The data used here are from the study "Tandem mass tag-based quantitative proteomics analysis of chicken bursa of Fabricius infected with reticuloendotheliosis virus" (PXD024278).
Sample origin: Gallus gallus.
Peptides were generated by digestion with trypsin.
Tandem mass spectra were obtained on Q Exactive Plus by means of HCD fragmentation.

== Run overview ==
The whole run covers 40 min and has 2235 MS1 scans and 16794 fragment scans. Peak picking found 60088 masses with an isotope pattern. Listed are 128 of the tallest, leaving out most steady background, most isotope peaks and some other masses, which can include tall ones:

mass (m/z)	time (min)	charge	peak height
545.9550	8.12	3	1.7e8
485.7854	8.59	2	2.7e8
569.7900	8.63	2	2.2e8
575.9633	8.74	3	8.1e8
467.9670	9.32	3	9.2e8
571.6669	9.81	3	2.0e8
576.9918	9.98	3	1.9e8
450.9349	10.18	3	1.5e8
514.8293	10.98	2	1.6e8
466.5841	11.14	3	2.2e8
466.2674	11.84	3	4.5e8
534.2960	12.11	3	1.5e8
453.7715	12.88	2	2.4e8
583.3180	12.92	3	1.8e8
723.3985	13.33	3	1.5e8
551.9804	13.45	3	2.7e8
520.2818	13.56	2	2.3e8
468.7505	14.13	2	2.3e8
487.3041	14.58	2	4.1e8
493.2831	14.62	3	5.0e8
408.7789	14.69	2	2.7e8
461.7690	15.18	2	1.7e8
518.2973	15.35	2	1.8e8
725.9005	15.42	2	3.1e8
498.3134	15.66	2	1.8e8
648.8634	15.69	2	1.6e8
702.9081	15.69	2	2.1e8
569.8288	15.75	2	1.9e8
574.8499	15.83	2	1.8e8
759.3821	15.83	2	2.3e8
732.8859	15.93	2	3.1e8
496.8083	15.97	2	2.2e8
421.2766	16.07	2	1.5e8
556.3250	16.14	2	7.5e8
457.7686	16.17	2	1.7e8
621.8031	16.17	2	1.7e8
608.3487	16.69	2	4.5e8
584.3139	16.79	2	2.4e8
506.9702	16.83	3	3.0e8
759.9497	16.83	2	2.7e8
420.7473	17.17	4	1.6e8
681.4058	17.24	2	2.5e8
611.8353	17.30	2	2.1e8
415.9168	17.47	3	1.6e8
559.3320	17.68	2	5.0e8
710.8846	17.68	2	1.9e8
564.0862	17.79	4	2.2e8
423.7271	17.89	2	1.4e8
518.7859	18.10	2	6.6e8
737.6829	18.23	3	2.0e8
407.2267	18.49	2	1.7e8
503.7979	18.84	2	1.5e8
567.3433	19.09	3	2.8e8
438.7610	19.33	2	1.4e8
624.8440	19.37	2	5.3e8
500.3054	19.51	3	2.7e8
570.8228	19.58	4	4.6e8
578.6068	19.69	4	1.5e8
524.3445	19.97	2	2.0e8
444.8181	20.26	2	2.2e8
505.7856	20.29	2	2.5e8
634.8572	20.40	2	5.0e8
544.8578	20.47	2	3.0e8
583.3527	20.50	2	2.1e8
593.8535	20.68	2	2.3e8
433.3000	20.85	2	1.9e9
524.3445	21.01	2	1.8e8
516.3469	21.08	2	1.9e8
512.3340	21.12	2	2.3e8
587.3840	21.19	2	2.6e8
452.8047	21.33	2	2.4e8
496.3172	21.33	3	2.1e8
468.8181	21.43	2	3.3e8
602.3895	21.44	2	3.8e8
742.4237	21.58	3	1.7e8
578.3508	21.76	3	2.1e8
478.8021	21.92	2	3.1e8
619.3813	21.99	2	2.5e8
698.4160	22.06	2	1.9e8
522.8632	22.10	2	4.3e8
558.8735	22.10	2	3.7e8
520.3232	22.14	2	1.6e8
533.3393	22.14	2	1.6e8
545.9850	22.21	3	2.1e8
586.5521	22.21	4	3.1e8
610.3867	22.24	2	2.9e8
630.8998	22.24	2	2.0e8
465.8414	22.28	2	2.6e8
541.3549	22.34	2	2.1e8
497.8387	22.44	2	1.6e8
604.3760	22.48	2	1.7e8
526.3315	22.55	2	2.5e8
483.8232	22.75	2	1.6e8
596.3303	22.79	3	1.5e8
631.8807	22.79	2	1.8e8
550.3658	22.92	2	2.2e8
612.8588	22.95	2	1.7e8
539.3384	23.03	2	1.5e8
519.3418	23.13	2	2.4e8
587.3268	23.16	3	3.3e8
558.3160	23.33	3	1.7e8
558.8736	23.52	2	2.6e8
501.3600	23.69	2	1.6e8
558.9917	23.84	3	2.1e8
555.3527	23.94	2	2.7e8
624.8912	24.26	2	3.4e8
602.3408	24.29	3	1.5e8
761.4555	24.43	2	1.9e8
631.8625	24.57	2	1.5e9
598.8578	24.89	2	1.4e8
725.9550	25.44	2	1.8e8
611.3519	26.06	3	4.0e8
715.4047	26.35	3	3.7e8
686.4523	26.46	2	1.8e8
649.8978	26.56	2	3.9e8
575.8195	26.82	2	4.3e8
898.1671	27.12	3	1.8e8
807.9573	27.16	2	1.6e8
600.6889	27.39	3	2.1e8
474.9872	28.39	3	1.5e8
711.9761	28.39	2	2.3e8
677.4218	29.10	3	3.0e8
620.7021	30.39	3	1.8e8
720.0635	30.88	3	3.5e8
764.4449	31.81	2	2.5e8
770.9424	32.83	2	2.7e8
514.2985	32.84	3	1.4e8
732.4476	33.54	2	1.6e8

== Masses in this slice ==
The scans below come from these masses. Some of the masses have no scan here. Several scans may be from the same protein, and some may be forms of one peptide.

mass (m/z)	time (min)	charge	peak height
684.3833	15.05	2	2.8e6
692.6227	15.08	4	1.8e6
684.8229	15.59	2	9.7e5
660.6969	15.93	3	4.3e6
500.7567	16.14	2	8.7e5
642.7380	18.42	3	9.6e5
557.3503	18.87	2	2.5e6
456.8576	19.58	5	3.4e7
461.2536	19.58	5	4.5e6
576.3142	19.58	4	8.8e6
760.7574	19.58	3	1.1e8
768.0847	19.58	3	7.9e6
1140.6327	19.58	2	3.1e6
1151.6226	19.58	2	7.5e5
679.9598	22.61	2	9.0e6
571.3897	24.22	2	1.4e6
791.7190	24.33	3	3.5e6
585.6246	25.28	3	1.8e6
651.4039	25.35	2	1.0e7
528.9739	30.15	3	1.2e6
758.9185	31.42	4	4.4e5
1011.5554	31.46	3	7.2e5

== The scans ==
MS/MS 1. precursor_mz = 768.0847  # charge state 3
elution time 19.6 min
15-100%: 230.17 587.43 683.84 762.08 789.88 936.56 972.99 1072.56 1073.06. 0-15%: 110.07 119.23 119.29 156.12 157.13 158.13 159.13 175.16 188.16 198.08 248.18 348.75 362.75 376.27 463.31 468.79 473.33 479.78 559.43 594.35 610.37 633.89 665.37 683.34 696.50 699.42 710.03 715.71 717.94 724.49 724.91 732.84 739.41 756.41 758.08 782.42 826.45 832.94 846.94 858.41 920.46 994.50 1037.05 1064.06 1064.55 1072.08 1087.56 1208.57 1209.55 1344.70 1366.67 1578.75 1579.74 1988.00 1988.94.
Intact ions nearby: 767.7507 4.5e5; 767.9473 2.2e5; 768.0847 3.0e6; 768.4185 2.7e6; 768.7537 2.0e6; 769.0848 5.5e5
Matched peaks: nothing assigned
Ranked matches: unidentified

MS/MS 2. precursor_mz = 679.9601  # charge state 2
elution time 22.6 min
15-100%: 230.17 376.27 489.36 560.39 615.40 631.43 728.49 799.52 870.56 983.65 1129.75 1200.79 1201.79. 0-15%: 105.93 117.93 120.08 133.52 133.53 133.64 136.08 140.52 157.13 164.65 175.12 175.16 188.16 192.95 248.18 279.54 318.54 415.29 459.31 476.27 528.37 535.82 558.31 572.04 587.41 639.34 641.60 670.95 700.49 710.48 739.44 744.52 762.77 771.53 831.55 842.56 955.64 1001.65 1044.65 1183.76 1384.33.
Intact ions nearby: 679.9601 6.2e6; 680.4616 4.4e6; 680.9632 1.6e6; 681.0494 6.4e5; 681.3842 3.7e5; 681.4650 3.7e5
Matched peaks:
intact tag: 230.17
y_1: 376.27
b_2: 415.29
y_2: 489.36
b_3: 528.37
y_3: 560.39
a_4: 587.41
b_4: 615.40
y_4: 631.43
p-H2O++: 670.95
a_5: 700.49
b_5-H2O: 710.48
b_5: 728.49
y_5: 744.52
a_6: 771.53
b_6: 799.52
y_6: 831.55
a_7: 842.56
b_7: 870.56
a_8: 955.64
b_8: 983.65
y_8: 1001.65
Ranked matches:
  K(+229.16)GLSLAALK(+229.16) [more likely than not, 65%]
  (+229.16)-KGLSLAALK(+229.16) [less likely, 35%]
Positional isomers that this scan does not fully resolve.
From: Histone H1.01 (P08284)

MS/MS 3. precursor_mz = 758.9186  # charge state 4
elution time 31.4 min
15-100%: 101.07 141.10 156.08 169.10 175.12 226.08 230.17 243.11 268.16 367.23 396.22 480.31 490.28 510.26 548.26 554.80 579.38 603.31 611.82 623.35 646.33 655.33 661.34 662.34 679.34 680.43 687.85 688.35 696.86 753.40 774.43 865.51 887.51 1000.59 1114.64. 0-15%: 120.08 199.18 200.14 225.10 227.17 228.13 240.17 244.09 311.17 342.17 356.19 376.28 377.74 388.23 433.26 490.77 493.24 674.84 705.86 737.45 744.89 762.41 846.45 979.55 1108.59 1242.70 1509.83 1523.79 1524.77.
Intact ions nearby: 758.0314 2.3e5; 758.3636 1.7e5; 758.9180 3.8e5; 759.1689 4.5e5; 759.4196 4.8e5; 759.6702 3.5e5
Matched peaks:
imm Q: 101.07
internal PA-CO: 141.10
internal PA: 169.10
y_1: 175.12
internal LL-CO: 199.18
internal VQ-CO: 200.14
internal NE-H2O: 226.08
internal LL: 227.17
internal VQ: 228.13
intact tag: 230.17
internal QN: 243.11
internal NE: 244.09
internal PAV: 268.16
internal VQN: 342.17
internal QNL: 356.19
b_1: 367.23
y_3: 388.23
internal PAVQ: 396.22
b_6++: 433.26
b_2: 480.31
b_7++: 490.28
internal PAVQN: 510.26
y_4: 548.26
b_8++: 554.80
b_3: 579.38
b_9-NH3++: 603.31
b_9++: 611.82
internal PAVQNL: 623.35
b_10-H2O++: 646.33
b_10++: 655.33
y_5: 661.34
b_4: 680.43
b_11-H2O++: 696.86
b_11++: 705.86
b_5: 737.45
b_12-H2O++: 753.40
b_12++: 762.41
y_6: 774.43
b_14++: 846.45
b_6: 865.51
y_7: 887.51
b_7: 979.55
y_8: 1000.59
b_8: 1108.59
y_9: 1114.64
y_10: 1242.70
b_12: 1523.79
Ranked matches:
  (+229.16)-HLVTGQNENSTLPAVQNLLILC(+57.02)NVR [almost certain, 99%]
From: Glutamine amidotransferase-like class 1 domain-containing protein 1 (PDDC1, A0A8V0ZLV0)

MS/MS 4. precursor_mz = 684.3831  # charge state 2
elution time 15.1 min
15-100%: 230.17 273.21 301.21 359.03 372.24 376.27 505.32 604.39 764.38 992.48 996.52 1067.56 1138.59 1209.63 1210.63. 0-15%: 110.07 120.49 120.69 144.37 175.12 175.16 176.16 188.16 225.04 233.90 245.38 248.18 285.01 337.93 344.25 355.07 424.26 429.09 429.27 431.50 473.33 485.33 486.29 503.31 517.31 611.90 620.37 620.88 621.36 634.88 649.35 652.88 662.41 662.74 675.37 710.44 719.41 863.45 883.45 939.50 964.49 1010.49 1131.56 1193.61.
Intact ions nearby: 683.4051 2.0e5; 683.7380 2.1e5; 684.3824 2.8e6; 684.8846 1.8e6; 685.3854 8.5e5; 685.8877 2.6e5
Matched peaks:
intact tag: 230.17
a_1: 273.21
b_1: 301.21
a_2: 344.25
b_2: 372.24
y_1: 376.27
b_3: 429.27
b_4: 486.29
y_2: 505.32
y_3: 604.39
b_5: 649.35
p-H2O++: 675.37
y_4: 719.41
b_6: 764.38
b_7: 863.45
y_6: 939.50
a_8: 964.49
b_8: 992.48
y_7: 996.52
y_8: 1067.56
Ranked matches:
  (+229.16)-AAGGYDVEK(+229.16) [almost certain, 99%]
From: Histone H1.01 (P08284)

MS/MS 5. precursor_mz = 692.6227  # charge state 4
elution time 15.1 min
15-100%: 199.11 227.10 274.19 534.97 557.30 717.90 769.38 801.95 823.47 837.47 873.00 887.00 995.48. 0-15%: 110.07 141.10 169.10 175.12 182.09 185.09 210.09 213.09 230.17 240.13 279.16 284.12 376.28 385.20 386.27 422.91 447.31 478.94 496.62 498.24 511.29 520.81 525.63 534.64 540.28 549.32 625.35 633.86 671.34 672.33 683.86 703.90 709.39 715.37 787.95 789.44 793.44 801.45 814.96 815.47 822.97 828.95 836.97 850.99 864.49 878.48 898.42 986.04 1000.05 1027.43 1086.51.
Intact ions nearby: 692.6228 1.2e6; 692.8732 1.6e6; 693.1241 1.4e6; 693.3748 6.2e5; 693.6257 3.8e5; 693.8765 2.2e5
Matched peaks:
internal PA-CO: 141.10
internal PA: 169.10
y_1: 175.12
internal PS: 185.09
internal TP: 199.11
internal PD: 213.09
internal PE: 227.10
intact tag: 230.17
internal APA: 240.13
y_2: 274.19
y_5++: 279.16
internal PGE: 284.12
y_7++: 385.20
b_1: 386.27
b_10+++: 422.91
b_12+++: 478.94
y_9++: 498.24
b_13+++: 511.29
b_8++: 520.81
b_14+++: 534.97
y_5-NH3: 540.28
y_5: 557.30
b_10-NH3++: 625.35
b_10++: 633.86
y_6: 672.33
b_12-NH3++: 709.39
b_12++: 717.90
y_7: 769.38
b_14-NH3++: 793.44
b_14++: 801.95
b_15-NH3++: 828.95
b_15++: 837.47
b_16-NH3++: 878.48
b_16++: 887.00
y_9: 995.48
b_18++: 1000.05
Ranked matches:
  (+229.16)-RATPSAARPEPAPAAVPEPDPGEVR [almost certain, 99%]
From: Dihydropyrimidinase like 3 (DPYSL3, A0A1D5PZ51)

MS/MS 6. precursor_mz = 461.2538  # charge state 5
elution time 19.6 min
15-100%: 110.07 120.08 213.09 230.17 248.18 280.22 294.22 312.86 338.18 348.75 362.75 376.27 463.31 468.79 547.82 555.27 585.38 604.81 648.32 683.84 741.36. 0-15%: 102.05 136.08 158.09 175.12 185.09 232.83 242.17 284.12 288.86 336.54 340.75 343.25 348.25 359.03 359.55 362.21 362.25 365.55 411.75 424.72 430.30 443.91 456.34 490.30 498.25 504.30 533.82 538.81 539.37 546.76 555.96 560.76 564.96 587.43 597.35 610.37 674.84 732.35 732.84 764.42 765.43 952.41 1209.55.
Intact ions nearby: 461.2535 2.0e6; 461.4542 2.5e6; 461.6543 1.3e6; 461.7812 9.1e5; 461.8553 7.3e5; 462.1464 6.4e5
Matched peaks:
imm H: 110.07
imm F: 120.08
internal PD-CO: 185.09
internal PD: 213.09
intact tag: 230.17
b_2+++: 242.17
internal PDA: 284.12
b_1++: 294.22
b_4+++: 312.86
b_5+++: 336.54
b_2++: 362.75
b_6+++: 365.55
y_1: 376.27
y_5++: 424.72
y_2: 463.31
b_4++: 468.79
y_6++: 498.25
b_5++: 504.30
b_6-H2O++: 538.81
y_7-NH3++: 546.76
b_6++: 547.82
y_7++: 555.27
b_11+++: 564.96
b_1: 587.43
b_7++: 597.35
y_8++: 604.81
y_3: 610.37
y_9++: 648.32
y_10-H2O++: 674.84
y_10++: 683.84
y_11-H2O++: 732.35
y_11-NH3++: 732.84
y_11++: 741.36
Ranked matches:
  (+229.16)-K(+229.16)HPDASVNFSEFSK(+229.16) + a sodium ion in place of a proton (+21.982 Da) (site open) [highly likely, 90%]
From: High mobility group protein B1 (HMGB1, Q9YH06)

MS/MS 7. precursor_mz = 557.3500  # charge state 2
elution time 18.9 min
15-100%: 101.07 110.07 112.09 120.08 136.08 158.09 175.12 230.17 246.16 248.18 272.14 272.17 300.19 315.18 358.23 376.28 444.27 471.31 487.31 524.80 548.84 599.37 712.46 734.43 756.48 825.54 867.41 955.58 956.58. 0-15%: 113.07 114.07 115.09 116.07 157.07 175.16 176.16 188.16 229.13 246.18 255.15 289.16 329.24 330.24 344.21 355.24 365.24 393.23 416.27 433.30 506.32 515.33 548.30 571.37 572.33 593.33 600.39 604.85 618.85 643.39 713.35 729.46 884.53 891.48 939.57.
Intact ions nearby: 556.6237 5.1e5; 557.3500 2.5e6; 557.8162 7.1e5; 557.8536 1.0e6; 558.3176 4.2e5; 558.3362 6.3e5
Matched peaks:
imm Q: 101.07
imm R-NH3: 112.09
y_1-NH3: 158.09
y_1: 175.12
intact tag: 230.17
y_2-NH3: 272.14
y_2: 289.16
a_1: 330.24
internal IQL: 355.24
b_1: 358.23
b_2: 471.31
y_4: 515.33
p-NH3++: 548.84
b_3: 599.37
y_5: 643.39
b_4: 712.46
b_5: 825.54
Ranked matches:
  (+229.16)-QIQLINR [highly likely, 85%]
From: Meiosis regulator and mRNA stability factor 1 (MARF1, E1BZ85)

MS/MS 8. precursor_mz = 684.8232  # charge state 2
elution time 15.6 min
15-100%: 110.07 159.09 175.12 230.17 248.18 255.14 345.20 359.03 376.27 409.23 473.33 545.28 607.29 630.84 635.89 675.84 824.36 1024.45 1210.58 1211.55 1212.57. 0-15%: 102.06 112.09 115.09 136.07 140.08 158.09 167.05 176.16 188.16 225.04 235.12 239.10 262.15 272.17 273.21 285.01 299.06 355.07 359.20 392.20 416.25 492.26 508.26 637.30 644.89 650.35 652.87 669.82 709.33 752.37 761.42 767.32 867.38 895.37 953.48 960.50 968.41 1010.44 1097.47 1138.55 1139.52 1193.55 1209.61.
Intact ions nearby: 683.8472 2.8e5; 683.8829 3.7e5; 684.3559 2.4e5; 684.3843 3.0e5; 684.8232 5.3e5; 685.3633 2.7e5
Matched peaks:
imm R-NH3: 112.09
imm Y: 136.07
y_1-NH3: 158.09
imm W: 159.09
y_1: 175.12
intact tag: 230.17
y_2-NH3: 255.14
y_2: 272.17
b_1: 345.20
y_3: 359.20
b_2: 508.26
y_4: 545.28
b_4: 709.33
b_5: 824.36
b_6: 1010.44
y_8: 1024.45
b_7: 1097.47
Ranked matches:
  (+229.16)-DYSNDWSPR [almost certain, 99%]
From: Spermatogenesis-defective protein 39 homolog (VIPAS39, A0A8V0XQP5)

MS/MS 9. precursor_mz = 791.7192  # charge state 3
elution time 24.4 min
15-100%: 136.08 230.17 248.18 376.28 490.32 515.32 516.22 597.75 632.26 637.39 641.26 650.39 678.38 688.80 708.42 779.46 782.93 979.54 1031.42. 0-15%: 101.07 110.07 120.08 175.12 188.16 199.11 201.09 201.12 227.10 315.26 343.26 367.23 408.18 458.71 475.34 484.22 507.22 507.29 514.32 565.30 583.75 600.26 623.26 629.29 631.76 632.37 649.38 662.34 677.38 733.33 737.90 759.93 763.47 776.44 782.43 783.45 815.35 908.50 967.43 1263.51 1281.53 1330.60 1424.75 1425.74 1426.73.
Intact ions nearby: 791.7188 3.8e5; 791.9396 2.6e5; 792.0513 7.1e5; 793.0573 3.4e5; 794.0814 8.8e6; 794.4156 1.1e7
Matched peaks: nothing assigned
Ranked matches: no reliable match

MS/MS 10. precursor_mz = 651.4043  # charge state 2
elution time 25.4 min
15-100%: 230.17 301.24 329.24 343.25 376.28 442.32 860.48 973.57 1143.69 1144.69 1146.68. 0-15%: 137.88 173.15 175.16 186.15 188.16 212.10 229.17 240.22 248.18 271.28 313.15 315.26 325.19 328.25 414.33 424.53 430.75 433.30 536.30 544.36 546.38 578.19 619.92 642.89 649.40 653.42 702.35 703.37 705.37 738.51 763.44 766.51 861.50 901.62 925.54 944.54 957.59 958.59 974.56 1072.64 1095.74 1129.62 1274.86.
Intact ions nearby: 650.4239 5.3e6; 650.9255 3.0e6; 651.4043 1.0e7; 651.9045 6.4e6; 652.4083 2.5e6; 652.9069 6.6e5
Matched peaks:
internal PN: 212.10
intact tag: 230.17
a_1: 301.24
internal LPN: 325.19
b_1: 329.24
y_1: 376.28
a_2: 414.33
y_5++: 430.75
b_2: 442.32
y_2: 536.30
p-NH3++: 642.89
y_3: 649.40
b_4: 653.42
a_5: 738.51
y_4: 763.44
b_5: 766.51
y_5: 860.48
y_6: 973.57
Ranked matches:
  (+229.16)-VLPNLC(+57.02)K(+229.16) [almost certain, 99%]
From: Fibrillin 3 (FBN3, A0A8V1AI65)

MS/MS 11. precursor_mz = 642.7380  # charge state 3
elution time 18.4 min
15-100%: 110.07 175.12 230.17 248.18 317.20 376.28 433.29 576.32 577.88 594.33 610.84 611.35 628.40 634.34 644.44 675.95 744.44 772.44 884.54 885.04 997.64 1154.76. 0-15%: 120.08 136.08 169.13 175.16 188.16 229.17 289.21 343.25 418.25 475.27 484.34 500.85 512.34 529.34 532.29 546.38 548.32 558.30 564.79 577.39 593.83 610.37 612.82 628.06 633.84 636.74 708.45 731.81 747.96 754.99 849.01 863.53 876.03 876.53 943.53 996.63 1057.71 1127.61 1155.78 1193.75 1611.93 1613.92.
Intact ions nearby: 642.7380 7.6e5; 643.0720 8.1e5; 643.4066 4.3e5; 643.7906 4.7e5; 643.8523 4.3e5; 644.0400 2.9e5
Matched peaks:
intact tag: 230.17
a_1: 289.21
b_1: 317.20
y_1: 376.28
b_2: 418.25
y_2: 433.29
b_3: 475.27
y_5++: 500.85
internal PGK(+229.16): 512.34
y_3: 546.38
a_4: 548.32
b_4-H2O: 558.30
b_4: 576.32
y_7++: 577.88
p-H2O+++: 636.74
y_9++: 675.95
a_6: 744.44
y_11++: 754.99
b_6: 772.44
y_6: 1057.71
y_7: 1154.76
Ranked matches:
  (+229.16)-STGTPVPGK(+229.16)PLGK(+229.16) [almost certain, 99%]
From: Centrosomal protein 170B (CEP170B, A0A8V0ZB66)

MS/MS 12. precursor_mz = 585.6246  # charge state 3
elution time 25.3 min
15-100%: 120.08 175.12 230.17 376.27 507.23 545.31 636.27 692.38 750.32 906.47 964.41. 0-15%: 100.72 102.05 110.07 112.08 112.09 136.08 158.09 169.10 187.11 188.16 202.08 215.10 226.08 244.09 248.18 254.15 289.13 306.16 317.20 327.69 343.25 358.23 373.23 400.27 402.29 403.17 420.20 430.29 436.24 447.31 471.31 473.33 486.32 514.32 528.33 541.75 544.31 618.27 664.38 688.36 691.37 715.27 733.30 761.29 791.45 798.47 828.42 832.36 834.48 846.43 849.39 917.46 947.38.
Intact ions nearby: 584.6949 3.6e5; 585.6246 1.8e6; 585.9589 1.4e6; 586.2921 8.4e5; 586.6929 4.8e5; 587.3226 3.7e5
Matched peaks:
imm E: 102.05
imm R-NH3: 112.09
imm F: 120.08
y_1-NH3: 158.09
y_1: 175.12
internal VD-CO: 187.11
internal SN: 202.08
internal VD: 215.10
internal NE-H2O: 226.08
intact tag: 230.17
internal NE: 244.09
y_2-NH3: 289.13
y_2: 306.16
b_1: 317.20
a_2: 402.29
y_3-NH3: 403.17
y_3: 420.20
b_2: 430.29
y_4: 507.23
b_3: 545.31
y_5-H2O: 618.27
y_5: 636.27
a_4: 664.38
b_4: 692.38
y_6-NH3: 733.30
y_6: 750.32
b_5: 791.45
y_7-NH3: 832.36
y_7: 849.39
b_6: 906.47
y_8-NH3: 947.38
y_8: 964.41
Ranked matches:
  (+229.16)-SIDFVDVNESNMR [almost certain, 99%]
From: Glutamine amidotransferase-like class 1 domain-containing protein 1 (PDDC1, A0A8V0ZLV0)

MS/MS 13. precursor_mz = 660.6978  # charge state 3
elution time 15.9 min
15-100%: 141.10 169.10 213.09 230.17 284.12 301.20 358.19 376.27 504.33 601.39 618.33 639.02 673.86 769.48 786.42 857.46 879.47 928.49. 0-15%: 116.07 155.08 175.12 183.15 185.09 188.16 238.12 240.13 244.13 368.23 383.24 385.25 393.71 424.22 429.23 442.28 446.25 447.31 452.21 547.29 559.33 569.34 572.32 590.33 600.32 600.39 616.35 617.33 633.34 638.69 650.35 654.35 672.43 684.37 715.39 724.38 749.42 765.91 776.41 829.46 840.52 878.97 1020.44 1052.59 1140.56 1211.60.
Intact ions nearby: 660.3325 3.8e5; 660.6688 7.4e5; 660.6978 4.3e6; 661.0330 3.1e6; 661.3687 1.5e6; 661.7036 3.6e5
Matched peaks:
internal AP-CO: 141.10
internal PG: 155.08
internal AP: 169.10
internal PD-CO: 185.09
internal PD: 213.09
intact tag: 230.17
internal APA: 240.13
internal APD: 284.12
y_4++: 301.20
y_1: 376.27
y_6++: 385.25
b_2: 446.25
y_2: 447.31
internal PDAPA: 452.21
y_3: 504.33
b_3: 547.29
a_4: 590.33
b_4-H2O: 600.32
y_4: 601.39
b_4: 618.33
y_5: 672.43
b_5: 715.39
y_6: 769.48
b_6: 786.42
a_7: 829.46
y_7: 840.52
b_7: 857.46
b_8: 928.49
y_9: 1052.59
b_11: 1211.60
Ranked matches:
  (+229.16)-SETAPAAAPDAPAPGAK(+229.16) [almost certain, 99%]
From: Histone H1.01 (P08284)

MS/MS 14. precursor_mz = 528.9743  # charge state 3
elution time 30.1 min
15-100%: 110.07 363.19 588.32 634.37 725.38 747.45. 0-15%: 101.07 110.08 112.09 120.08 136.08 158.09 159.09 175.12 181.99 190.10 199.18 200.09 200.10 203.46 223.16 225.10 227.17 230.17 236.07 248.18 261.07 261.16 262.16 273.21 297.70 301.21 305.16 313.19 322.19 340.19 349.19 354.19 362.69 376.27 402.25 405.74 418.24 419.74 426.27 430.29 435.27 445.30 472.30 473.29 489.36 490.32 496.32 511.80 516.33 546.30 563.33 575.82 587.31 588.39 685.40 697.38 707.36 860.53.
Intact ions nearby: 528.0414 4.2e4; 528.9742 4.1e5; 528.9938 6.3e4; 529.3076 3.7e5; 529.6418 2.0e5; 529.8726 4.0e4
Matched peaks:
imm Q: 101.07
imm H: 110.07
imm R-NH3: 112.09
imm F: 120.08
y_1-NH3: 158.09
y_1: 175.12
internal IL-CO: 199.18
internal AQ: 200.10
internal IL: 227.17
intact tag: 230.17
internal LF: 261.16
a_1: 273.21
b_1: 301.21
y_2-NH3: 305.16
internal LAQ: 313.19
y_2: 322.19
b_5-H2O++: 354.19
b_5++: 363.19
b_2: 402.25
y_3-NH3: 418.24
b_6++: 419.74
internal ILAQ: 426.27
y_3: 435.27
a_3: 445.30
b_3: 473.29
b_8++: 511.80
y_4-NH3: 546.30
y_4: 563.33
b_9++: 575.82
b_4: 588.32
y_5: 634.37
a_5: 697.38
b_5-H2O: 707.36
b_5: 725.38
y_6: 747.45
y_7: 860.53
Ranked matches:
  (+229.16)-ATADHILAQLFR [almost certain, 99%]
From: Cupin type-1 domain-containing protein (CUPIN1B, A0A8V0Y803)

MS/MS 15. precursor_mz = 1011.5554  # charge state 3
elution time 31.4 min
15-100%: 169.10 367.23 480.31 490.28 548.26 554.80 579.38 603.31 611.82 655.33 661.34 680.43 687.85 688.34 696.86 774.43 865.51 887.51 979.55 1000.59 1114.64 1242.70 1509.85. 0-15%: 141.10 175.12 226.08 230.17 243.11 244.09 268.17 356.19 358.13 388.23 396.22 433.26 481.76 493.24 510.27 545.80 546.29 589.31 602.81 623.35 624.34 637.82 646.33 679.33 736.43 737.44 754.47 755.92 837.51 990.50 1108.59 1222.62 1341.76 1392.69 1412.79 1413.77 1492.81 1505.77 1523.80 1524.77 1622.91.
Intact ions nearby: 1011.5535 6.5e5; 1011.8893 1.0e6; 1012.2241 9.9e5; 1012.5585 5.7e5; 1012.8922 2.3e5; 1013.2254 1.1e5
Same neutral mass as scan 3, in a different charge state and at about the same time. Recurring here: that scan's y_3, y_4, y_5, y_6, y_7, y_8, y_9 and y_10.
Matched peaks:
internal PA-CO: 141.10
internal PA: 169.10
y_1: 175.12
internal NE-H2O: 226.08
intact tag: 230.17
internal QN: 243.11
internal NE: 244.09
internal PAV: 268.17
internal QNL: 356.19
internal NEN: 358.13
b_1: 367.23
y_3: 388.23
internal PAVQ: 396.22
b_6++: 433.26
b_2: 480.31
b_7-NH3++: 481.76
b_7++: 490.28
internal PAVQN: 510.27
b_8-H2O++: 545.80
b_8-NH3++: 546.29
y_4: 548.26
b_8++: 554.80
b_3: 579.38
b_9-H2O++: 602.81
b_9-NH3++: 603.31
b_9++: 611.82
internal PAVQNL: 623.35
b_10-H2O++: 646.33
b_10++: 655.33
y_5: 661.34
b_4: 680.43
b_11-H2O++: 696.86
b_5: 737.44
y_6: 774.43
a_6: 837.51
b_6: 865.51
y_7: 887.51
b_7: 979.55
y_8: 1000.59
b_8: 1108.59
y_9: 1114.64
b_9: 1222.62
y_10: 1242.70
y_11: 1341.76
b_11-H2O: 1392.69
y_12: 1412.79
y_13-NH3: 1492.81
b_12-H2O: 1505.77
y_13: 1509.85
b_12: 1523.80
y_14: 1622.91
Ranked matches:
  (+229.16)-HLVTGQNENSTLPAVQNLLILC(+57.02)NVR [almost certain, 99%]
From: Glutamine amidotransferase-like class 1 domain-containing protein 1 (PDDC1, A0A8V0ZLV0)

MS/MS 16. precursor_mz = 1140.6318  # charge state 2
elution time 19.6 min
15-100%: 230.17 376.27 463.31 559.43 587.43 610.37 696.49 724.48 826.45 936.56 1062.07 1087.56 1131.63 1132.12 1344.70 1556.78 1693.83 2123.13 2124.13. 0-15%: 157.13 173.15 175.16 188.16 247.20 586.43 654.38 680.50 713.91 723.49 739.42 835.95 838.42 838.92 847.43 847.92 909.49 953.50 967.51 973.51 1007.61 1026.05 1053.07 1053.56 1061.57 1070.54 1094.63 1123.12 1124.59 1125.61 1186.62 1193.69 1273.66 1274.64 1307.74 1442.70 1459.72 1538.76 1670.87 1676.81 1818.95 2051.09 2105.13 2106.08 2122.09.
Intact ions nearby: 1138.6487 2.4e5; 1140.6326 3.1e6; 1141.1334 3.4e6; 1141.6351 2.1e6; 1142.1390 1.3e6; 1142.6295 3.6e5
Against scan 6, this peptide measures about 21.98 Da lighter. The peaks in common include that scan's b_1, y_1, y_2 and y_3.
Matched peaks:
intact tag: 230.17
y_1: 376.27
y_2: 463.31
a_1: 559.43
b_1: 587.43
y_3: 610.37
b_8++: 654.38
a_2: 696.49
b_2: 724.48
y_4: 739.42
y_5: 826.45
b_11++: 835.95
y_13-H2O++: 838.42
y_13-H2O++ iso1: 838.92
y_13++: 847.43
b_12++: 909.49
b_4: 936.56
y_6: 973.51
b_5: 1007.61
y_7-NH3: 1070.54
y_7: 1087.56
b_6: 1094.63
p-H2O++: 1131.63
p-NH3++: 1132.12
y_8: 1186.62
b_7: 1193.69
y_9: 1273.66
b_8: 1307.74
y_10: 1344.70
y_11-NH3: 1442.70
y_11: 1459.72
y_12-H2O: 1538.76
y_12: 1556.78
b_11: 1670.87
y_13-NH3: 1676.81
y_13: 1693.83
Ranked matches:
  (+229.16)-K(+229.16)HPDASVNFSEFSK(+229.16) [almost certain, 99%]
From: High mobility group protein B1 (HMGB1, Q9YH06)

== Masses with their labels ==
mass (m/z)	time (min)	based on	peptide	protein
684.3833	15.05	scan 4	(+229.16)-AAGGYDVEK(+229.16)	Histone H1.01 (P08284)
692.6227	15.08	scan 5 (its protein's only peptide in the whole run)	(+229.16)-RATPSAARPEPAPAAVPEPDPGEVR	DPYSL3 (rests on one peptide)
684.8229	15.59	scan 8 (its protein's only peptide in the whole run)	(+229.16)-DYSNDWSPR	VIPAS39 (rests on one peptide)
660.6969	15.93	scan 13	(+229.16)-SETAPAAAPDAPAPGAK(+229.16)	Histone H1.01 (P08284)
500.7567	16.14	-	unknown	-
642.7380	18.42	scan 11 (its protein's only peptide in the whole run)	(+229.16)-STGTPVPGK(+229.16)PLGK(+229.16)	CEP170B (rests on one peptide)
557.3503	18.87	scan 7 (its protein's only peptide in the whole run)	(+229.16)-QIQLINR	MARF1 (rests on one peptide)
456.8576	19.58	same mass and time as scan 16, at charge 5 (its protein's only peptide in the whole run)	(+229.16)-K(+229.16)HPDASVNFSEFSK(+229.16)	HMGB1 (rests on one peptide)
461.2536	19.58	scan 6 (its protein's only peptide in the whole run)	(+229.16)-K(+229.16)HPDASVNFSEFSK(+229.16), carrying a sodium ion in place of a proton (+21.982 Da) at an undetermined site	HMGB1 (rests on one peptide)
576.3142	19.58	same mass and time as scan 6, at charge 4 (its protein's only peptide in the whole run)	(+229.16)-K(+229.16)HPDASVNFSEFSK(+229.16) and a sodium ion in place of a proton (+21.982 Da), position not fixed by the fragments	HMGB1 (rests on one peptide)
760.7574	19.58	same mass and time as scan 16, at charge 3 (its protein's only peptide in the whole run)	(+229.16)-K(+229.16)HPDASVNFSEFSK(+229.16)	HMGB1 (rests on one peptide)
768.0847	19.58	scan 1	unknown	-
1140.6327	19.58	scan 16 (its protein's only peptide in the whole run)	(+229.16)-K(+229.16)HPDASVNFSEFSK(+229.16)	HMGB1 (rests on one peptide)
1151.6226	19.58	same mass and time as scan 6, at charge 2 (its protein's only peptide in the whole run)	(+229.16)-K(+229.16)HPDASVNFSEFSK(+229.16) with a sodium ion in place of a proton (+21.982 Da) (unlocalised)	HMGB1 (rests on one peptide)
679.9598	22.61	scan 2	K(+229.16)GLSLAALK(+229.16) (site uncertain)	Histone H1.01 (P08284)
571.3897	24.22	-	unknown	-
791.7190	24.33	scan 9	unknown	-
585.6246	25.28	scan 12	(+229.16)-SIDFVDVNESNMR	PDDC1
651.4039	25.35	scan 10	(+229.16)-VLPNLC(+57.02)K(+229.16)	FBN3
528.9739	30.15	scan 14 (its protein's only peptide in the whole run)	(+229.16)-ATADHILAQLFR	CUPIN1B (rests on one peptide)
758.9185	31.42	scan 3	(+229.16)-HLVTGQNENSTLPAVQNLLILC(+57.02)NVR	PDDC1
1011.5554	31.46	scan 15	(+229.16)-HLVTGQNENSTLPAVQNLLILC(+57.02)NVR	PDDC1

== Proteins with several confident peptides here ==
- Scans 2, 4 and 13: 3 peptides of Histone H1.01 (P08284). These scans cover residues 2-18, 56-64 and 68-76 of its 219 residues.
- Scans 3, 12 and 15: 2 peptides of Glutamine amidotransferase-like class 1 domain-containing protein 1 (PDDC1, A0A8V0ZLV0). These scans cover residues 65-77 and 210-234 of its 234 residues.